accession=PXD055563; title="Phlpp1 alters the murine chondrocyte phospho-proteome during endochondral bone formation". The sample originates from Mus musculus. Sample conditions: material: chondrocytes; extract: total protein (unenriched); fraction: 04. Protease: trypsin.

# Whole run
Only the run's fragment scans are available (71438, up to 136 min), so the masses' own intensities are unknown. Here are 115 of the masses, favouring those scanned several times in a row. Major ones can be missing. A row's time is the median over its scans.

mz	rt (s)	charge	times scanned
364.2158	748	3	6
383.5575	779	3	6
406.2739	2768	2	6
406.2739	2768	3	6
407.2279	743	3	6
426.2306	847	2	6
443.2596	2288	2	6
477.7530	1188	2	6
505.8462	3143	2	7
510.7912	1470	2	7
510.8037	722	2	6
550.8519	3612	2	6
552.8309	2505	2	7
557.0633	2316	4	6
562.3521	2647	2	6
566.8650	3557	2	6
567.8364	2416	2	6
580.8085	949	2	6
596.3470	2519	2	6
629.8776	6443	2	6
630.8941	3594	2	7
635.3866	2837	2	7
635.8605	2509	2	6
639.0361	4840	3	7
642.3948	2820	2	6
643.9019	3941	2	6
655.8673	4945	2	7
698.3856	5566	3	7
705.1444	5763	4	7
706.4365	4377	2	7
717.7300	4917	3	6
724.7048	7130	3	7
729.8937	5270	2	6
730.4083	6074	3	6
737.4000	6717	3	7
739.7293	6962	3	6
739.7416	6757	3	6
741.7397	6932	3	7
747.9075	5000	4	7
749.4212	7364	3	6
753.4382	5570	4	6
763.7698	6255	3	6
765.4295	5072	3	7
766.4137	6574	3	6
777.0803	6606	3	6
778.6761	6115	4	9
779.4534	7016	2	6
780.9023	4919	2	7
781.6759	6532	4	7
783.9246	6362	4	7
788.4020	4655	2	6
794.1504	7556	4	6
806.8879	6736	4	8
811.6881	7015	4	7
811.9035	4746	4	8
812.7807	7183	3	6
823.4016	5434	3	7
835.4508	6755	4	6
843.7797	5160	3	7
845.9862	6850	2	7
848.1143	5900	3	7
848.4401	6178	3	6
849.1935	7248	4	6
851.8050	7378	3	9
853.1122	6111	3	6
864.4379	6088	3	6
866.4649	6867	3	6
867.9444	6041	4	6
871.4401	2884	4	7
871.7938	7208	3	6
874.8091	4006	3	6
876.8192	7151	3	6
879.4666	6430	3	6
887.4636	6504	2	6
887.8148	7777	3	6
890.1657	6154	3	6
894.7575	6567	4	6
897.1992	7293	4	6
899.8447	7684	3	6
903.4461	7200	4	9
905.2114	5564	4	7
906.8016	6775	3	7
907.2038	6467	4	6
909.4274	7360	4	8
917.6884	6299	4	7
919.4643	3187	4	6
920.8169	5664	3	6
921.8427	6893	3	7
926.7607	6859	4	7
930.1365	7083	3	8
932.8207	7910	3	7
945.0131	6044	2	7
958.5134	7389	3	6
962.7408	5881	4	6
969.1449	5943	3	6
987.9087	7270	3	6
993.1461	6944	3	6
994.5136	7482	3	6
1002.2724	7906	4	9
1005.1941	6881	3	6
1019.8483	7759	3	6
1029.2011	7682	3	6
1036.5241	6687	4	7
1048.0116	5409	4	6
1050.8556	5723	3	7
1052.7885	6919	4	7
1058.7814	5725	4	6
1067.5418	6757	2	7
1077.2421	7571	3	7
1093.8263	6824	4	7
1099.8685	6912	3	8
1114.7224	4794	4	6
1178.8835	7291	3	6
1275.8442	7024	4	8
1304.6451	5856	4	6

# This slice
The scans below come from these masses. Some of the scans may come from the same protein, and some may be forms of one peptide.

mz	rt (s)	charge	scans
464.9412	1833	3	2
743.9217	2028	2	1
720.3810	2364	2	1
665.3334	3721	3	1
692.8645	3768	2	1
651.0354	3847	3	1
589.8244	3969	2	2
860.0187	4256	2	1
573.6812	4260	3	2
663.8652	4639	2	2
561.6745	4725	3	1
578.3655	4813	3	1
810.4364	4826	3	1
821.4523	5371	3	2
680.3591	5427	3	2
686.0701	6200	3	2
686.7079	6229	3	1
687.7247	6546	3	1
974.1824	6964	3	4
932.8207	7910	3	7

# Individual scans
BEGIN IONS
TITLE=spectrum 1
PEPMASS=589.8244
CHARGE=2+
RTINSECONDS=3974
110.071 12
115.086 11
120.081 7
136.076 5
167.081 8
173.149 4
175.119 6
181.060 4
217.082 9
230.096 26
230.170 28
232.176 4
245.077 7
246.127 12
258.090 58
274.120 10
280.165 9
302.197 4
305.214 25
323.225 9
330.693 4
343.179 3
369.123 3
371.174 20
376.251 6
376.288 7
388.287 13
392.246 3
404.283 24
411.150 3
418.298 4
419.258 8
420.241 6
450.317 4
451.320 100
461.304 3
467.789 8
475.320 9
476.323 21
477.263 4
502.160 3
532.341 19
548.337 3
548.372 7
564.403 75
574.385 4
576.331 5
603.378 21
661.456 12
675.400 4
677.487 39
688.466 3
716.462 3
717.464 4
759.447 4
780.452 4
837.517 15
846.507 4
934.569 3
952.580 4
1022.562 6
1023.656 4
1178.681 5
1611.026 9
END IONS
Fragment matches: 451.320 (y1), 564.403 (y2), 677.487 (y3), 837.517 (y4), 419.258 (y4 2+), 934.569 (y5), 467.789 (y5 2+), 245.077 (b2), 502.160 (b4), 217.082 (a2), 371.174 (internal-PC(+57.02)L), 305.214 (tag ion)
Top hit: DEPC(+57.02)LLK(+304.21)
Reliability: very strong, 98%
Source protein: Filamin-B (Flnb, Q80X90)

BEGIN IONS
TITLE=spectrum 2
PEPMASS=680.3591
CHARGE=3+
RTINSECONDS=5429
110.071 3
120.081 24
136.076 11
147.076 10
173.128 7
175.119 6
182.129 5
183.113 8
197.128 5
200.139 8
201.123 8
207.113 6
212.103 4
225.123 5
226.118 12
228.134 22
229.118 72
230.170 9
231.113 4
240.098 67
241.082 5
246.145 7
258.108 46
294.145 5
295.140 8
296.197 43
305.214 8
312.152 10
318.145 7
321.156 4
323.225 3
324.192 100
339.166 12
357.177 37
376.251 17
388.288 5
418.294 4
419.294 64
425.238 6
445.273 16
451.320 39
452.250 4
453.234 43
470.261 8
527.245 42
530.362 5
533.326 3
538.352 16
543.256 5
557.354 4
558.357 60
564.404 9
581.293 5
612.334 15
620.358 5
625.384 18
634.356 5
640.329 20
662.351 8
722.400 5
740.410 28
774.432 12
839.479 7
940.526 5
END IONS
Fragment matches: 451.320 (y1), 538.352 (y2), 625.384 (y3), 740.410 (y4), 839.479 (y5), 940.526 (y6), 376.251 (b1), 527.245 (b2), 640.329 (b3), 722.400 (y4-H2O), 612.334 (a3), 120.081 (imm(F)), 305.214 (tag ion)
Top hit: (+304.21)-AC(+47.98)IPQSFTVDSSK(+304.21)
Reliability: strong, 90%
Source protein: Filamin-B (Flnb, Q80X90)

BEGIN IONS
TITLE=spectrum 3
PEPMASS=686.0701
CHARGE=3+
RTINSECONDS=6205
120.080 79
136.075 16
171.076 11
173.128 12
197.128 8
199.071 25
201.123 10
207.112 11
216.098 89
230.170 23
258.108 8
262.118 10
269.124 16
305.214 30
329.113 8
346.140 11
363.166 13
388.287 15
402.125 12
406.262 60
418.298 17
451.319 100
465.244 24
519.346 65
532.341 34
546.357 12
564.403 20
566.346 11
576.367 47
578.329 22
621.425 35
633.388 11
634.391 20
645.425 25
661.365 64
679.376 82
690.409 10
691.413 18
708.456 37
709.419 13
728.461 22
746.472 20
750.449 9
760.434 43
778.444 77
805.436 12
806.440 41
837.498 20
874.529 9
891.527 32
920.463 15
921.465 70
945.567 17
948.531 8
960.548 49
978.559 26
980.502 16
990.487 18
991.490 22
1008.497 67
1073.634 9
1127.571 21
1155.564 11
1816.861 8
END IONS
Fragment matches: 451.319 (y1), 564.403 (y2), 621.425 (y3), 708.456 (y4), 837.498 (y5), 465.244 (b1), 578.329 (b2), 679.376 (b3), 778.444 (b4), 891.527 (b5), 978.559 (b6), 948.531 (y6-NH3), 661.365 (b3-H2O), 760.434 (b4-H2O), 960.548 (b6-H2O), 1073.634 (b7-H2O), 750.449 (a4), 305.214 (tag ion)
Top hit: (+304.21)-C(+57.02)LTVLSLQESGLK(+304.21)
Reliability: very strong, 99%
Source protein: Filamin-B (Flnb, Q80X90)

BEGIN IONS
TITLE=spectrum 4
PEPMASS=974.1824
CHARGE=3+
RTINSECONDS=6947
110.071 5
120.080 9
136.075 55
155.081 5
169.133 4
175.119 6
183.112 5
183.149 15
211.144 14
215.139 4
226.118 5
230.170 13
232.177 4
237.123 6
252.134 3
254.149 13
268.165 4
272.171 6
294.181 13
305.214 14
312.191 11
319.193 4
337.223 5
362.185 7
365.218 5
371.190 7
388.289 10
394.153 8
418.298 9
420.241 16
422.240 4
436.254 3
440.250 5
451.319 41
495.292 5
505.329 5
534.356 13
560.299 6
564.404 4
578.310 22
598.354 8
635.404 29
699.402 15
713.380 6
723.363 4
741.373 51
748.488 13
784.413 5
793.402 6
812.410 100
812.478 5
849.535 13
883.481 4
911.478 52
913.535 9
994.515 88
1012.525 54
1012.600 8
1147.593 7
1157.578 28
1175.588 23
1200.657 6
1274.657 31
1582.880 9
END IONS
Fragment matches: 451.319 (y1), 598.354 (y2), 699.402 (y3), 913.535 (y5), 420.241 (b1), 578.310 (b3), 741.373 (b4), 812.410 (b5), 911.478 (b6), 1012.525 (b7), 1175.588 (b8), 1274.657 (b9), 534.356 (y2-CH4SO), 635.404 (y3-CH4SO), 748.488 (y4-CH4SO), 849.535 (y5-CH4SO), 1012.600 (y6-CH4SO), 1200.657 (y8-CH4SO), 1582.880 (y12-CH4SO), 560.299 (b3-H2O), 723.363 (b4-H2O), 994.515 (b7-H2O), 1157.578 (b8-H2O), 713.380 (a4), 784.413 (a5), 883.481 (a6), 1147.593 (a8), 183.149 (internal-PL-CO), 211.144 (internal-PL), 215.139 (internal-LT), 294.181 (internal-PLT-H2O), 312.191 (internal-PLT), 440.250 (internal-PLTAG), 136.075 (imm(Y)), 305.214 (tag ion)
Top hit: (+304.21)-DGTYAVTYVPLTAGMYTLTM(+15.99)K(+304.21)
Reliability: very strong, 99%
Source protein: Filamin-B (Flnb, Q80X90)

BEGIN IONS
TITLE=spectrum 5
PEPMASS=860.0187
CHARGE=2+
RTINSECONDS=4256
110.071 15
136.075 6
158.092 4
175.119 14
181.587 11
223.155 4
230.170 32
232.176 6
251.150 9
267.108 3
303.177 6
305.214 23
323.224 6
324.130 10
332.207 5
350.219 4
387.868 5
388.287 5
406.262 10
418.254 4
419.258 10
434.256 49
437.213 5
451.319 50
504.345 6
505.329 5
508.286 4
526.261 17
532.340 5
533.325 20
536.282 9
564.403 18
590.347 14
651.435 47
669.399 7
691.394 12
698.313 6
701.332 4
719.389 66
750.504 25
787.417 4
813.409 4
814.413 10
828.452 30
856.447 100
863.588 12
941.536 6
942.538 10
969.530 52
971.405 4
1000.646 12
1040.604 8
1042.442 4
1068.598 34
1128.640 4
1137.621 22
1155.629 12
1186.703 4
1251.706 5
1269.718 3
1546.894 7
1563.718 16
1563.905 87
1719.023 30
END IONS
Fragment matches: 451.319 (y1), 564.403 (y2), 651.435 (y3), 750.504 (y4), 863.588 (y5), 1000.646 (y6), 1186.703 (y8), 434.256 (b1), 533.325 (b2), 590.347 (b3), 719.389 (b4), 856.447 (b5), 969.530 (b6), 1068.598 (b7), 1155.629 (b8), 1137.621 (b8-H2O), 406.262 (a1), 505.329 (a2), 691.394 (a4), 828.452 (a5), 941.536 (a6), 1040.604 (a7), 1719.023 (precursor), 223.155 (internal-HL-CO), 251.150 (internal-HL), 267.108 (internal-EH), 324.130 (internal-GEH), 350.219 (internal-HLV), 437.213 (internal-GEHL), 110.071 (imm(H)), 305.214 (tag ion)
Top hit: (+304.21)-EVGEHLVSIK(+304.21)
Reliability: very strong, 99%
Source protein: Filamin-B (Flnb, Q80X90)

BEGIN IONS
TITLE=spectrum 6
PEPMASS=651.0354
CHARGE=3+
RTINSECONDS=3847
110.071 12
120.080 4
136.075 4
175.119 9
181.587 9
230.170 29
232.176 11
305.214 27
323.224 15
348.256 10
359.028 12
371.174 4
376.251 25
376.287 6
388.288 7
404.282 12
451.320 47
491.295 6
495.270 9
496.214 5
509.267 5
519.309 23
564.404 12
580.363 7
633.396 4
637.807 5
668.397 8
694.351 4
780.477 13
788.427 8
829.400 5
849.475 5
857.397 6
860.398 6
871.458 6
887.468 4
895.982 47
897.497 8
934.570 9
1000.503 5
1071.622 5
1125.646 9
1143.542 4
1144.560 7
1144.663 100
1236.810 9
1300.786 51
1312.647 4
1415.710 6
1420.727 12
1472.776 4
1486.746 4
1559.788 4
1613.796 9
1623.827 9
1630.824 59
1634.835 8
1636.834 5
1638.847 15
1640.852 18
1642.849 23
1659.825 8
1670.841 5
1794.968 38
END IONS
Against scan 1, this peptide measures about 772.45 Da heavier. Recurring here: scan 1's y1, y2 and y5.
Fragment matches: 451.320 (y1), 564.404 (y2), 934.570 (y5), 788.427 (y11 2+), 376.251 (b1), 509.267 (b7 2+), 637.807 (b9 2+), 694.351 (b10 2+), 871.458 (b6-NH3), 1000.503 (b7-NH3), 348.256 (a1), 305.214 (tag ion)
Top hit: (+304.21)-APSGRDEPC(+57.02)LLK(+304.21)
Reliability: strong, 90%
Source protein: Filamin-B (Flnb, Q80X90)

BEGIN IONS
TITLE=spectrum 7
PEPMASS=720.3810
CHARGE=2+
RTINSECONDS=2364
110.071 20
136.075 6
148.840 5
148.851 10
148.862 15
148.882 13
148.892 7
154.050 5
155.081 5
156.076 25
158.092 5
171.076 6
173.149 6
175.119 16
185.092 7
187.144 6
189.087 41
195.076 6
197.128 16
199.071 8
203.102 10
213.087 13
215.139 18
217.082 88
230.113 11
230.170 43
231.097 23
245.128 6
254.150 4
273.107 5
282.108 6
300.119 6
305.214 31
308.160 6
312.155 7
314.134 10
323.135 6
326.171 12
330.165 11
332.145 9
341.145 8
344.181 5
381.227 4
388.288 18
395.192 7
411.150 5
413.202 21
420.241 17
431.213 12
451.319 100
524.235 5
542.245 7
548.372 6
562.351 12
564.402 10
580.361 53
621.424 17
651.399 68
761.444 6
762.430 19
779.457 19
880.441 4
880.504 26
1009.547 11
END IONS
Fragment matches: 451.319 (y1), 580.361 (y2), 651.399 (y3), 779.457 (y4), 880.504 (y5), 1009.547 (y6), 217.082 (b2), 330.165 (b3), 431.213 (b4), 562.351 (y2-H2O), 761.444 (y4-H2O), 762.430 (y4-NH3), 199.071 (b2-H2O), 312.155 (b3-H2O), 413.202 (b4-H2O), 542.245 (b5-H2O), 189.087 (a2), 187.144 (internal-LT-CO), 197.128 (internal-LT-H2O), 203.102 (internal-TE-CO), 213.087 (internal-TE-H2O), 215.139 (internal-LT), 230.113 (internal-TQ), 231.097 (internal-TE), 314.134 (internal-TET-H2O), 326.171 (internal-ELT-H2O), 332.145 (internal-TET), 344.181 (internal-ELT), 305.214 (tag ion)
Top hit: SELTETQAEK(+304.21)
Reliability: very strong, 99%
Source protein: Golgi-associated PDZ and coiled-coil motif-containing protein (Gopc, Q8BH60)

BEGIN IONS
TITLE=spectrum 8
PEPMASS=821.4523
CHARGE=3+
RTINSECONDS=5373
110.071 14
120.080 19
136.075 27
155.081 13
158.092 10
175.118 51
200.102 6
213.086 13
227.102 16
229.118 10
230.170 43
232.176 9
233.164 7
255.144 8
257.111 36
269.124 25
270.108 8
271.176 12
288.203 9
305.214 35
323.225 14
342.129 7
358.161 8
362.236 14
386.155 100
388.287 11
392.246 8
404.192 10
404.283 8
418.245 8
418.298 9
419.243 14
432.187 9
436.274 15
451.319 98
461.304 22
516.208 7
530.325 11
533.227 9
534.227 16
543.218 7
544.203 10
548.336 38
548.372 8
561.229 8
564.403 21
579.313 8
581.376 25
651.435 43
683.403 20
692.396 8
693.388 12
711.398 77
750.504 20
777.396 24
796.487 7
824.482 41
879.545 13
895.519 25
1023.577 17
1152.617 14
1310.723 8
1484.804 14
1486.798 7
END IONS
Fragment matches: 451.319 (y1), 564.403 (y2), 651.435 (y3), 750.504 (y4), 879.545 (y5), 1310.723 (y9), 362.236 (b1), 461.304 (b2), 548.336 (b3), 711.398 (b4), 824.482 (b5), 895.519 (b6), 1023.577 (b7), 1152.617 (b8), 530.325 (b3-H2O), 693.388 (b4-H2O), 683.403 (a4), 796.487 (a5), 155.081 (internal-PG), 200.102 (internal-AQ), 227.102 (internal-EP), 229.118 (internal-EV), 269.124 (internal-PGN), 432.187 (internal-PGNY), 561.229 (internal-PGNYE), 136.075 (imm(Y)), 305.214 (tag ion)
Top hit: (+304.21)-GVSYIAQEPGNYEVSIK(+304.21)
Reliability: very strong, 99%
Source protein: Filamin-B (Flnb, Q80X90)

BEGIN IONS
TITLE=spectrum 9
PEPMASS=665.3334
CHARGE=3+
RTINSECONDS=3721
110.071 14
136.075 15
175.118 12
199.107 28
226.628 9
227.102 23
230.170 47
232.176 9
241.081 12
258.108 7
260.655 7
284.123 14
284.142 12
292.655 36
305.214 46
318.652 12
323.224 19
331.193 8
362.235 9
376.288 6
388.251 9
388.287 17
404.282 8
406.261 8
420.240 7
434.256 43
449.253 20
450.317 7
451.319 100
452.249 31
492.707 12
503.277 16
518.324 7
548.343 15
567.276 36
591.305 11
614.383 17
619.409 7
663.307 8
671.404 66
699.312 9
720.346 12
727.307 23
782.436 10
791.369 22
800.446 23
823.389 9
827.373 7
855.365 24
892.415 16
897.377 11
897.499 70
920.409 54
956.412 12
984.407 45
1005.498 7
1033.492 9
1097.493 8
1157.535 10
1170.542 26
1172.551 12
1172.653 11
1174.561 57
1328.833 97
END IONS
Fragment matches: 451.319 (y1), 614.383 (y2), 671.404 (y3), 800.446 (y4), 897.499 (y5), 449.253 (y5 2+), 452.249 (b1), 567.276 (b2), 727.307 (b3), 855.365 (b4), 984.407 (b5), 1097.493 (b6), 782.436 (y4-H2O), 503.277 (b2-CH4SO), 663.307 (b3-CH4SO), 791.369 (b4-CH4SO), 920.409 (b5-CH4SO), 1033.492 (b6-CH4SO), 699.312 (a3), 827.373 (a4), 956.412 (a5), 284.123 (internal-PEG), 136.075 (imm(Y)), 305.214 (tag ion)
Top hit: (+304.21)-M(+15.99)DC(+57.02)QEIPEGYK(+304.21)
Reliability: very strong, 99%
Source protein: Filamin-B (Flnb, Q80X90)

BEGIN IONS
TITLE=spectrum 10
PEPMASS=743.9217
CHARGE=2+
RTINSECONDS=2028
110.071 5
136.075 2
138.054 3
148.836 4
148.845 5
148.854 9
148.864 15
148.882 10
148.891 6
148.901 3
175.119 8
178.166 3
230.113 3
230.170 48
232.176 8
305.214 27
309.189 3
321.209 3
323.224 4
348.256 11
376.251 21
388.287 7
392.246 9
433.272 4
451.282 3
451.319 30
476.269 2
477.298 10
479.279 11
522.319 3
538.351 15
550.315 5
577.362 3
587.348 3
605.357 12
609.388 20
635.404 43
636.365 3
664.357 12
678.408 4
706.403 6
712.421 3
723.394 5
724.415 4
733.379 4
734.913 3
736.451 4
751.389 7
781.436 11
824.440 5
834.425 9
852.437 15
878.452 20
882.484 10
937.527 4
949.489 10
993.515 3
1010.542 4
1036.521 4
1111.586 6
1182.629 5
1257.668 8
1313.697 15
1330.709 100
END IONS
Fragment matches: 451.319 (y1), 538.351 (y2), 609.388 (y3), 724.415 (y4), 781.436 (y5), 882.484 (y6), 1010.542 (y7), 1111.586 (y8), 376.251 (b1), 477.298 (b2), 605.357 (b3), 706.403 (b4), 878.452 (b6), 949.489 (b7), 1036.521 (b8), 993.515 (y7-NH3), 587.348 (b3-H2O), 348.256 (a1), 577.362 (a3), 678.408 (a4), 734.913 (precursor-H2O 2+), 305.214 (tag ion)
Top hit: (+304.21)-ATQTGDASK(+304.21)
Reliability: very strong, 99%
Source protein: Filamin-B (Flnb, Q80X90)

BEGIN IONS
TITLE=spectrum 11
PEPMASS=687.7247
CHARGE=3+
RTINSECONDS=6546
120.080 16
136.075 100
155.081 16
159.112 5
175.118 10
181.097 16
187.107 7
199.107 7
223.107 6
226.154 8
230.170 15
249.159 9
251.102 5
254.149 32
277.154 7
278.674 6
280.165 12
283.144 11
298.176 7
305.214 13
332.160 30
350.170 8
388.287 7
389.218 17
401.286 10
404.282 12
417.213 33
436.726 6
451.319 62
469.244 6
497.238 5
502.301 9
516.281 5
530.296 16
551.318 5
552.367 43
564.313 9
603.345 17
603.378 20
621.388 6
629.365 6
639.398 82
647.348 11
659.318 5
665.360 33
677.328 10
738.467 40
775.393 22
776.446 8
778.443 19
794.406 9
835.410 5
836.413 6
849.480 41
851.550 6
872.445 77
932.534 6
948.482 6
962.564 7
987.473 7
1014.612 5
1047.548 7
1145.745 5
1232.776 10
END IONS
Fragment matches: 451.319 (y1), 552.367 (y2), 639.398 (y3), 738.467 (y4), 851.550 (y5), 1014.612 (y6), 187.107 (b2), 350.170 (b3), 497.238 (b4), 794.406 (b7), 948.482 (b9), 1047.548 (b10), 621.388 (y3-H2O), 332.160 (b3-H2O), 677.328 (b6-H2O), 159.112 (a2), 469.244 (a4), 155.081 (internal-PG), 181.097 (internal-PT-H2O), 199.107 (internal-PT), 223.107 (internal-SY-CO), 249.159 (internal-YI-CO), 251.102 (internal-SY), 254.149 (internal-VPG), 277.154 (internal-YI), 280.165 (internal-PTV-H2O), 298.176 (internal-PTV), 417.213 (internal-PGVY), 530.296 (internal-PGVYI), 551.318 (internal-PTVPGV), 629.365 (internal-PGVYIV), 120.080 (imm(F)), 136.075 (imm(Y)), 305.214 (tag ion)
Top hit: VSYFPTVPGVYIVSTK(+304.21)
Reliability: very strong, 99%
Source protein: Filamin-B (Flnb, Q80X90)

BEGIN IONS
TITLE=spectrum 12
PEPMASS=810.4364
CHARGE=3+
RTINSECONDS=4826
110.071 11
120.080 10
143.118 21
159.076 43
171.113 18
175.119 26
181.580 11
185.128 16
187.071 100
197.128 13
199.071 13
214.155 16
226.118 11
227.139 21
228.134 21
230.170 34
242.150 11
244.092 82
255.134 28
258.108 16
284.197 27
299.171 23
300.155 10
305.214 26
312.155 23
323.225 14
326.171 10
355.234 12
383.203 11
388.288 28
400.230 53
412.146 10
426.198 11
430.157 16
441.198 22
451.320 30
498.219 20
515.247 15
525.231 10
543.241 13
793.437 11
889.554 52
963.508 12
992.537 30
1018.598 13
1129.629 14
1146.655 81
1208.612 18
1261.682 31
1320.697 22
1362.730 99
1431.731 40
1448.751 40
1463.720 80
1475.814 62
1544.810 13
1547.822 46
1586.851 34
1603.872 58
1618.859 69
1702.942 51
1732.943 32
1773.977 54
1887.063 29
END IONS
Fragment matches: 175.119 (y1), 400.230 (y3), 889.554 (y5), 1018.598 (y6), 1146.655 (y7), 1261.682 (y8), 1362.730 (y9), 1475.814 (y10), 1603.872 (y11), 1702.942 (y12), 1773.977 (y13), 1887.063 (y14), 187.071 (b2), 244.092 (b3), 430.157 (b5), 543.241 (b6), 383.203 (y3-NH3), 1129.629 (y7-NH3), 1586.851 (y11-NH3), 793.437 (y11-H2O 2+), 412.146 (b5-H2O), 525.231 (b6-H2O), 159.076 (a2), 515.247 (a6), 143.118 (internal-GL-CO), 171.113 (internal-GL), 185.128 (internal-LA), 214.155 (internal-QI-CO), 226.118 (internal-PQ), 228.134 (internal-VQ), 242.150 (internal-QI), 258.108 (internal-QE), 284.197 (internal-GLL), 299.171 (internal-AVQ), 300.155 (internal-EGL), 355.234 (internal-GLLA), 305.214 (tag ion)
Top hit: DAGEGLLAVQITDQEGK(+304.21)PQR
Reliability: very strong, 99%
Source protein: Filamin-B (Flnb, Q80X90)

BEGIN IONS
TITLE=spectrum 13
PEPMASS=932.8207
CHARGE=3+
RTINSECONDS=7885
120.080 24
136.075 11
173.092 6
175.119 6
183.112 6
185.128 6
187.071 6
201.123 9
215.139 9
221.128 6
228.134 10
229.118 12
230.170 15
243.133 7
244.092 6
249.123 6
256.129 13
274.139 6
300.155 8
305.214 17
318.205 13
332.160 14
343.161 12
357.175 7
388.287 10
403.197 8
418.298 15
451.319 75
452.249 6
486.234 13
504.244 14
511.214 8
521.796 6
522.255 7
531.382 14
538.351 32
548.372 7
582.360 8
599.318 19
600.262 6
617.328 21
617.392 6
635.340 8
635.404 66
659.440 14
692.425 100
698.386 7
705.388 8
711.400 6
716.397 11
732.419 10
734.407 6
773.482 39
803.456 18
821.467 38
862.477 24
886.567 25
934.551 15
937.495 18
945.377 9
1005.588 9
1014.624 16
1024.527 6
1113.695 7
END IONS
Fragment matches: 451.319 (y1), 538.351 (y2), 635.404 (y3), 318.205 (y3 2+), 692.425 (y4), 821.467 (y5), 934.551 (y6), 1005.588 (y7), 173.092 (b2), 274.139 (b3), 522.255 (b5), 635.340 (b6), 734.407 (b7), 617.392 (y3-H2O), 803.456 (y5-H2O), 256.129 (b3-H2O), 403.197 (b4-H2O), 504.244 (b5-H2O), 617.328 (b6-H2O), 716.397 (b7-H2O), 183.112 (internal-VT-H2O), 185.128 (internal-LA), 187.071 (internal-DA), 201.123 (internal-VT), 215.139 (internal-TI), 221.128 (internal-TF-CO), 228.134 (internal-GGL), 229.118 (internal-LD), 243.133 (internal-IE), 244.092 (internal-DAG), 249.123 (internal-TF), 300.155 (internal-DLA), 343.161 (internal-GGLD), 357.175 (internal-EGGL), 120.080 (imm(F)), 305.214 (tag ion)
Top hit: TATFTIVTEDAGEGGLDLAIEGPSK(+304.21)
Reliability: very strong, 99%
Source protein: Filamin-B (Flnb, Q80X90)

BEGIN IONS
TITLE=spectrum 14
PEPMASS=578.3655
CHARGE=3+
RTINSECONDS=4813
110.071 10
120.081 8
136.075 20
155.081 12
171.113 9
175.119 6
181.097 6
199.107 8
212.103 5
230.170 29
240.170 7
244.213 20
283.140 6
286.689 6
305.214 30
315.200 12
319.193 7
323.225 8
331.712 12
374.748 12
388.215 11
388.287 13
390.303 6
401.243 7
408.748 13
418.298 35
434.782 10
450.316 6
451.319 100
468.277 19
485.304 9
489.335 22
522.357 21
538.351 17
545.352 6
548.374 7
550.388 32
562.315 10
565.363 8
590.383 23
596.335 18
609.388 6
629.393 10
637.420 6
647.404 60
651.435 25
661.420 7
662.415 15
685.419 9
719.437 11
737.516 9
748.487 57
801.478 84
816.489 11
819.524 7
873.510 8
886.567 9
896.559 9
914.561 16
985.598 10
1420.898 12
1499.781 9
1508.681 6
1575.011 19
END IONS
Fragment matches: 451.319 (y1), 550.388 (y2), 651.435 (y3), 748.487 (y4), 374.748 (y4 2+), 819.524 (y5), 418.298 (b1), 489.335 (b2), 590.383 (b3), 647.404 (b4), 801.478 (b6), 914.561 (b7), 985.598 (b8), 629.393 (b4-H2O), 896.559 (b7-H2O), 390.303 (a1), 886.567 (a7), 155.081 (internal-GP), 171.113 (internal-GI), 181.097 (internal-PT-H2O), 199.107 (internal-PT), 212.103 (internal-GPG), 305.214 (tag ion)
Top hit: (+304.21)-LATGPGIAPTVK(+304.21)
Reliability: very strong, 99%
Source protein: Filamin-B (Flnb, Q80X90)

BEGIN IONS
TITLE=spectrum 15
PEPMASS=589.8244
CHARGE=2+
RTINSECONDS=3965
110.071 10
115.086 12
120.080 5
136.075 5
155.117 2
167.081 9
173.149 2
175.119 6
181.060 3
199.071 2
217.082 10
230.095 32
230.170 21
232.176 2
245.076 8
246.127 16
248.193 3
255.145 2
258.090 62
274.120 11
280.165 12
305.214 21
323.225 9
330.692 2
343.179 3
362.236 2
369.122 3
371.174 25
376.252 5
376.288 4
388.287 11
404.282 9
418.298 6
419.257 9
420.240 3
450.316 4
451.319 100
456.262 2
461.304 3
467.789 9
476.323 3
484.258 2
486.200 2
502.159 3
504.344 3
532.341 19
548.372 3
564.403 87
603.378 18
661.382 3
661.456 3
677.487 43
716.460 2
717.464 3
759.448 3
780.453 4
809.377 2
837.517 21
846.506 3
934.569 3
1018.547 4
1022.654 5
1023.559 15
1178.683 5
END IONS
Same precursor as scan 1 and at about the same time. Recurring here: that scan's b2, b4, y1, y2, y3, y4, y5 and y5 2+.
Fragment matches: 451.319 (y1), 564.403 (y2), 677.487 (y3), 837.517 (y4), 934.569 (y5), 467.789 (y5 2+), 245.076 (b2), 502.159 (b4), 217.082 (a2), 230.095 (internal-PC(+57.02)-CO), 246.127 (internal-C(+57.02)L-CO), 258.090 (internal-PC(+57.02)), 274.120 (internal-C(+57.02)L), 371.174 (internal-PC(+57.02)L), 484.258 (internal-PC(+57.02)LL), 305.214 (tag ion)
Top hit: DEPC(+57.02)LLK(+304.21)
Reliability: very strong, 98%
Source protein: Filamin-B (Flnb, Q80X90)

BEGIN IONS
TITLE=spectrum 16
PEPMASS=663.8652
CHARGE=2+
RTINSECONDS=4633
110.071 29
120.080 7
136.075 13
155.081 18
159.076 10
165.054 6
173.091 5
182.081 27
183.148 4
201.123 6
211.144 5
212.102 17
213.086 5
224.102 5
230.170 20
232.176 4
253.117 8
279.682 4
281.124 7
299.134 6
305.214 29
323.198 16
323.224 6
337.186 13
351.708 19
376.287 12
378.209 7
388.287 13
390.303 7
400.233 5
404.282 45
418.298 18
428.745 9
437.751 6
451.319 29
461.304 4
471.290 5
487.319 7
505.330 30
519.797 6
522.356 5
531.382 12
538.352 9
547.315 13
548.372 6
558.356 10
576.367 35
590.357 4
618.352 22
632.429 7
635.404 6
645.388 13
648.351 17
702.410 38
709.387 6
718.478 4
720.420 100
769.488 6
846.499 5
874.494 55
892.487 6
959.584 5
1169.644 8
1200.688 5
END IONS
Fragment matches: 182.081 (y1), 253.117 (y2), 404.282 (b1), 505.330 (b2), 576.367 (b3), 720.420 (b5), 874.494 (b7), 487.319 (b2-H2O), 558.356 (b3-H2O), 645.388 (b4-H2O), 702.410 (b5-H2O), 376.287 (a1), 548.372 (a3), 846.499 (a7), 155.081 (internal-GP), 159.076 (internal-AS), 173.091 (internal-TA), 201.123 (internal-LS), 212.102 (internal-GPG), 299.134 (internal-SGPG), 136.075 (imm(Y)), 305.214 (tag ion)
Top hit: (+304.21)-VTASGPGLSAY
Reliability: very strong, 99%
Source protein: Filamin-B (Flnb, Q80X90)

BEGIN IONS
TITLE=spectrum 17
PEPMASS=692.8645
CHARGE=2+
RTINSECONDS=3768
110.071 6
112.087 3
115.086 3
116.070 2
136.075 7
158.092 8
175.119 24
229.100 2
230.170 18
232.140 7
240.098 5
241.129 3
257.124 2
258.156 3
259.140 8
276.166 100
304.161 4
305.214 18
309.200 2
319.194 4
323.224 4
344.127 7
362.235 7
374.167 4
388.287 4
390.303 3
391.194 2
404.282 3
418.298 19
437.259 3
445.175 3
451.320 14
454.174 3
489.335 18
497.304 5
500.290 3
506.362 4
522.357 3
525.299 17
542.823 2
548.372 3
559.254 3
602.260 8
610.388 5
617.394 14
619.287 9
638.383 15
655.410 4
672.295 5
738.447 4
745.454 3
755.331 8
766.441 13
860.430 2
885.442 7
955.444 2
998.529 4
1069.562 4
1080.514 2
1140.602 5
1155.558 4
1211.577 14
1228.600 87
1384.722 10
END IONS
Fragment matches: 175.119 (y1), 276.166 (y2), 391.194 (y3), 619.287 (y5), 860.430 (y7), 362.235 (b1), 525.299 (b2), 638.383 (b3), 766.441 (b4), 158.092 (y1-NH3), 258.156 (y2-H2O), 259.140 (y2-NH3), 374.167 (y3-NH3), 602.260 (y5-NH3), 497.304 (a2), 610.388 (a3), 738.447 (a4), 1384.722 (precursor), 229.100 (internal-PM), 344.127 (internal-PMD), 445.175 (internal-PMDT), 112.087 (imm(R-NH3)), 136.075 (imm(Y)), 305.214 (tag ion)
Top hit: (+304.21)-GYLQPMDTR
Reliability: very strong, 99%
Source protein: Trafficking protein particle complex subunit 13 (Trappc13, Q3TIR1)

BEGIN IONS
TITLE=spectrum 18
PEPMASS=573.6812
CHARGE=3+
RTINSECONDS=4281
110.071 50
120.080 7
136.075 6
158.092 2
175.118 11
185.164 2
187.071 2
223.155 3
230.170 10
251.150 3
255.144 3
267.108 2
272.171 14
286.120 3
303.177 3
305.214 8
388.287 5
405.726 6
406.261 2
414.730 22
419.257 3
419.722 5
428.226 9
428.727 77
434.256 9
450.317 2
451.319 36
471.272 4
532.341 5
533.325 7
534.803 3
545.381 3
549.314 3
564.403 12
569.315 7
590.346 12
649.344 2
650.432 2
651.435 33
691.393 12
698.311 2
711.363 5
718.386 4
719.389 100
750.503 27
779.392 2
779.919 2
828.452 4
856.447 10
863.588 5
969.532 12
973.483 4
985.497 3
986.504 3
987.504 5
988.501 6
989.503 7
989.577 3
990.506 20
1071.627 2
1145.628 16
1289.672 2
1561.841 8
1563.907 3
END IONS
Same neutral mass as scan 5, in a different charge state and at about the same time. Recurring here: that scan's b4, b5, b6, y1, y2, y3, y4 and y5.
Fragment matches: 451.319 (y1), 564.403 (y2), 651.435 (y3), 750.503 (y4), 863.588 (y5), 434.256 (b1), 533.325 (b2), 590.346 (b3), 719.389 (b4), 856.447 (b5), 428.727 (b5 2+), 969.532 (b6), 534.803 (b7 2+), 419.722 (b5-H2O 2+), 569.315 (b8-H2O 2+), 406.261 (a1), 691.393 (a4), 828.452 (a5), 187.071 (internal-GE), 223.155 (internal-HL-CO), 251.150 (internal-HL), 267.108 (internal-EH), 110.071 (imm(H)), 305.214 (tag ion)
Top hit: (+304.21)-EVGEHLVSIK(+304.21)
Reliability: very strong, 99%
Source protein: Filamin-B (Flnb, Q80X90)

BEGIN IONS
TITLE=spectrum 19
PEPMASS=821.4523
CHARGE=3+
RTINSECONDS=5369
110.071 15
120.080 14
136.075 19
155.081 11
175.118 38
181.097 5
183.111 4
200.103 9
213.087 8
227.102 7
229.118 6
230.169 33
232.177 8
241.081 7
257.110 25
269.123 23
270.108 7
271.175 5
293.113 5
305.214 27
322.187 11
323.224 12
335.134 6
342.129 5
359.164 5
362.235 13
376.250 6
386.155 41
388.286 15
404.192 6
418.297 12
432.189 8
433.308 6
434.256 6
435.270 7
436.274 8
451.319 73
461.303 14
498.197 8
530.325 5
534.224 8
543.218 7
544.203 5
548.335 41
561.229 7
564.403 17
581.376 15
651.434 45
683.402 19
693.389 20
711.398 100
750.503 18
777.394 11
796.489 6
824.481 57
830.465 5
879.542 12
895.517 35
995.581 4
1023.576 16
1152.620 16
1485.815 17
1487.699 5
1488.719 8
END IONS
The same precursor as scan 8 and at about the same time. Shared peaks include that scan's b6, b7, b8, y1, y2, y3, y4 and y5.
Fragment matches: 451.319 (y1), 564.403 (y2), 651.434 (y3), 750.503 (y4), 879.542 (y5), 362.235 (b1), 461.303 (b2), 548.335 (b3), 711.398 (b4), 824.481 (b5), 895.517 (b6), 1023.576 (b7), 1152.620 (b8), 530.325 (b3-H2O), 693.389 (b4-H2O), 433.308 (a2), 683.402 (a4), 796.489 (a5), 995.581 (a7), 155.081 (internal-PG), 200.103 (internal-AQ), 227.102 (internal-EP), 229.118 (internal-EV), 269.123 (internal-PGN), 293.113 (internal-YE), 335.134 (internal-GNY), 432.189 (internal-PGNY), 561.229 (internal-PGNYE), 136.075 (imm(Y)), 305.214 (tag ion)
Top hit: (+304.21)-GVSYIAQEPGNYEVSIK(+304.21)
Reliability: very strong, 99%
Source protein: Filamin-B (Flnb, Q80X90)

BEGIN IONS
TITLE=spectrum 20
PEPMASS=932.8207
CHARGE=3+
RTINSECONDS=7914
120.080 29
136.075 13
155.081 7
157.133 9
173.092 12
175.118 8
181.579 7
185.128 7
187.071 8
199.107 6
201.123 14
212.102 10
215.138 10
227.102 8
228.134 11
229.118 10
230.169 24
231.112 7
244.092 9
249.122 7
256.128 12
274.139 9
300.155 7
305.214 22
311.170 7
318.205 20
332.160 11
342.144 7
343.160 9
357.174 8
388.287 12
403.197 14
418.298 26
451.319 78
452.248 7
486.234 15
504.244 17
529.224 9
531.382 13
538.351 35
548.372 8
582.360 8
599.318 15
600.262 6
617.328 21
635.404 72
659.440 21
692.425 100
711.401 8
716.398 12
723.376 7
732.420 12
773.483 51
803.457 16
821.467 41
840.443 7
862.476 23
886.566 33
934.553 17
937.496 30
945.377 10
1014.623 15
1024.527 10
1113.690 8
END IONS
The same precursor as scan 13 and at about the same time. Recurring here: scan 13's b3, y1, y2, y3, y3 2+, y4, y5 and y6.
Fragment matches: 451.319 (y1), 538.351 (y2), 635.404 (y3), 318.205 (y3 2+), 692.425 (y4), 821.467 (y5), 934.553 (y6), 173.092 (b2), 274.139 (b3), 803.457 (y5-H2O), 155.081 (b2-H2O), 256.128 (b3-H2O), 403.197 (b4-H2O), 504.244 (b5-H2O), 617.328 (b6-H2O), 716.398 (b7-H2O), 157.133 (internal-LA-CO), 185.128 (internal-LA), 187.071 (internal-DA), 201.123 (internal-VT), 215.138 (internal-TI), 228.134 (internal-GGL), 229.118 (internal-LD), 231.112 (internal-TF-H2O), 244.092 (internal-DAG), 249.122 (internal-TF), 300.155 (internal-DLA), 343.160 (internal-GGLD), 357.174 (internal-EGGL), 120.080 (imm(F)), 305.214 (tag ion)
Top hit: TATFTIVTEDAGEGGLDLAIEGPSK(+304.21)
Reliability: strong, 90%
Source protein: Filamin-B (Flnb, Q80X90)

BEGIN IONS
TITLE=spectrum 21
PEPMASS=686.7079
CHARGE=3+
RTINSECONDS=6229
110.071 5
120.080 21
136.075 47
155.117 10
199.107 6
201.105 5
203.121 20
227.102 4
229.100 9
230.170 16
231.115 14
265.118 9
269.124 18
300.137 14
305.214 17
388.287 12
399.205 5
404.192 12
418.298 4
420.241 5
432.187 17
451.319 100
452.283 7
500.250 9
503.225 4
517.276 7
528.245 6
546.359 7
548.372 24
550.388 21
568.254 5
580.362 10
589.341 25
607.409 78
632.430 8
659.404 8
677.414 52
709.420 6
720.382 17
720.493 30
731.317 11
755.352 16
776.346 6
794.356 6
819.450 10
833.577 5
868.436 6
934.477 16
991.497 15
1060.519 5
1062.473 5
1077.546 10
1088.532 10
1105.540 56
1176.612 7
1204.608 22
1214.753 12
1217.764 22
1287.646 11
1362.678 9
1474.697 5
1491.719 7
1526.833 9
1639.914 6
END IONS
Fragment matches: 451.319 (y1), 550.388 (y2), 607.409 (y3), 720.493 (y4), 833.577 (y5), 231.115 (b2), 794.356 (b7), 1062.473 (b10), 776.346 (b7-H2O), 203.121 (a2), 269.124 (internal-PGN), 300.137 (internal-PMA), 432.187 (internal-PGNY), 568.254 (internal-PMAPGN), 136.075 (imm(Y)), 305.214 (tag ion)
Top hit: VMYTPMAPGNYLIGVK(+304.21)
Reliability: very strong, 99%
Source protein: Filamin-B (Flnb, Q80X90)

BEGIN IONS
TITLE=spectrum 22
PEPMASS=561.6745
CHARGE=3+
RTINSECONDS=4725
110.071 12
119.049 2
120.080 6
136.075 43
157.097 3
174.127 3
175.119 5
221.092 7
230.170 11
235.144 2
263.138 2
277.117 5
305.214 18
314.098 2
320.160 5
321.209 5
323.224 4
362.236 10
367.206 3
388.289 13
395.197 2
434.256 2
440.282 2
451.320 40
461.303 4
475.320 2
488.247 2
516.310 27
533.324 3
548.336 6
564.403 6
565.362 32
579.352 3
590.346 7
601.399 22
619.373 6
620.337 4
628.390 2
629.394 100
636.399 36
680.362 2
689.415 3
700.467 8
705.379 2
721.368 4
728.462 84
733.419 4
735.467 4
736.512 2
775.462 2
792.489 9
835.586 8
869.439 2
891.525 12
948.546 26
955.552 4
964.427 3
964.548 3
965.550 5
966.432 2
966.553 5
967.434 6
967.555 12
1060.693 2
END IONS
Fragment matches: 451.320 (y1), 565.362 (y2), 636.399 (y3), 735.467 (y4), 792.489 (y5), 955.552 (y6), 362.236 (b1), 516.310 (b3), 629.394 (b4), 728.462 (b5), 891.525 (b6), 948.546 (b7), 548.336 (y2-NH3), 619.373 (y3-NH3), 775.462 (y5-NH3), 601.399 (a4), 700.467 (a5), 157.097 (internal-GV), 221.092 (internal-YG), 235.144 (internal-VY-CO), 263.138 (internal-VY), 320.160 (internal-VYG), 136.075 (imm(Y)), 305.214 (tag ion)
Top hit: (+304.21)-GPGLVYGVANK(+304.21)
Reliability: very strong, 99%
Source protein: Filamin-B (Flnb, Q80X90)

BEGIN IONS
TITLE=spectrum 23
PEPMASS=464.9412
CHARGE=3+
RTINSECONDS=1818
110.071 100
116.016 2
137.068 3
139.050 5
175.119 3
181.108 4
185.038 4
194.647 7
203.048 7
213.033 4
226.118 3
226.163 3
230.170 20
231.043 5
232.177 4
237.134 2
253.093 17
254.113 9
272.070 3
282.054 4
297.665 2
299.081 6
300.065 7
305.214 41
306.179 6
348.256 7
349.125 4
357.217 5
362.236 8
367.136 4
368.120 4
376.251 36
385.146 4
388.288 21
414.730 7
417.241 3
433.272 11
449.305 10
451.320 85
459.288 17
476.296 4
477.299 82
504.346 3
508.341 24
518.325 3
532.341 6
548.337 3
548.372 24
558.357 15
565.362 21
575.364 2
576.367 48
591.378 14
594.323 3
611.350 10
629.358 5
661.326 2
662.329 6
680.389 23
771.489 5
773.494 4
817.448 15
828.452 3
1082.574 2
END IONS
Fragment matches: 451.320 (y1), 226.163 (y1 2+), 565.362 (y2), 680.389 (y3), 817.448 (y4), 306.179 (y5 3+), 376.251 (b1), 477.299 (b2), 576.367 (b3), 357.217 (b4 2+), 828.452 (b5), 414.730 (b5 2+), 548.337 (y2-NH3), 459.288 (b2-H2O), 558.357 (b3-H2O), 348.256 (a1), 449.305 (a2), 548.372 (a3), 237.134 (internal-VH), 253.093 (internal-HD), 367.136 (internal-HDN), 110.071 (imm(H)), 305.214 (tag ion)
Top hit: (+304.21)-ATVHDNK(+304.21)
Reliability: very strong, 99%
Source protein: Filamin-B (Flnb, Q80X90)

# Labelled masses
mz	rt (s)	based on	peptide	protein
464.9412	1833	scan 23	(+304.21)-ATVHDNK(+304.21)	Flnb
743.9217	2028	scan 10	(+304.21)-ATQTGDASK(+304.21)	Flnb
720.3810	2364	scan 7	SELTETQAEK(+304.21)	Gopc
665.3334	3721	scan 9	(+304.21)-M(+15.99)DC(+57.02)QEIPEGYK(+304.21)	Flnb
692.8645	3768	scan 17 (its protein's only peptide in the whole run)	(+304.21)-GYLQPMDTR	Trappc13 (rests on one peptide)
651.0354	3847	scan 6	(+304.21)-APSGRDEPC(+57.02)LLK(+304.21)	Flnb
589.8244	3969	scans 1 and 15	DEPC(+57.02)LLK(+304.21)	Flnb
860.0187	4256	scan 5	(+304.21)-EVGEHLVSIK(+304.21)	Flnb
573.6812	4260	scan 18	(+304.21)-EVGEHLVSIK(+304.21)	Flnb
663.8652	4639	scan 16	(+304.21)-VTASGPGLSAY	Flnb
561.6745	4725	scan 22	(+304.21)-GPGLVYGVANK(+304.21)	Flnb
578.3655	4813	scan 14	(+304.21)-LATGPGIAPTVK(+304.21)	Flnb
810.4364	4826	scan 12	DAGEGLLAVQITDQEGK(+304.21)PQR	Flnb
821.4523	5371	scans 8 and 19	(+304.21)-GVSYIAQEPGNYEVSIK(+304.21)	Flnb
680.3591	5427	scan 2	(+304.21)-AC(+47.98)IPQSFTVDSSK(+304.21)	Flnb
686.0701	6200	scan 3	(+304.21)-C(+57.02)LTVLSLQESGLK(+304.21)	Flnb
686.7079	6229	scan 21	VMYTPMAPGNYLIGVK(+304.21)	Flnb
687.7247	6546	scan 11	VSYFPTVPGVYIVSTK(+304.21)	Flnb
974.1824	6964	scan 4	(+304.21)-DGTYAVTYVPLTAGMYTLTM(+15.99)K(+304.21)	Flnb
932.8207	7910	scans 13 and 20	TATFTIVTEDAGEGGLDLAIEGPSK(+304.21)	Flnb

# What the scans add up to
- Scans 1, 2, 3, 4, 5, 6, 8, 9, 10, 11, 12, 13, 14, 15, 16, 18, 19, 20, 21, 22 and 23: 17 peptides of Filamin-B (Flnb, Q80X90). These scans cover residues 1187-1207, 1437-1449, 1520-1530, 1546-1572, 1608-1616, 1618-1629, 1828-1863, 1944-1955, 1970-1979, 2059-2074, 2249-2265, 2289-2301 and 2429-2455 of its 2602 residues.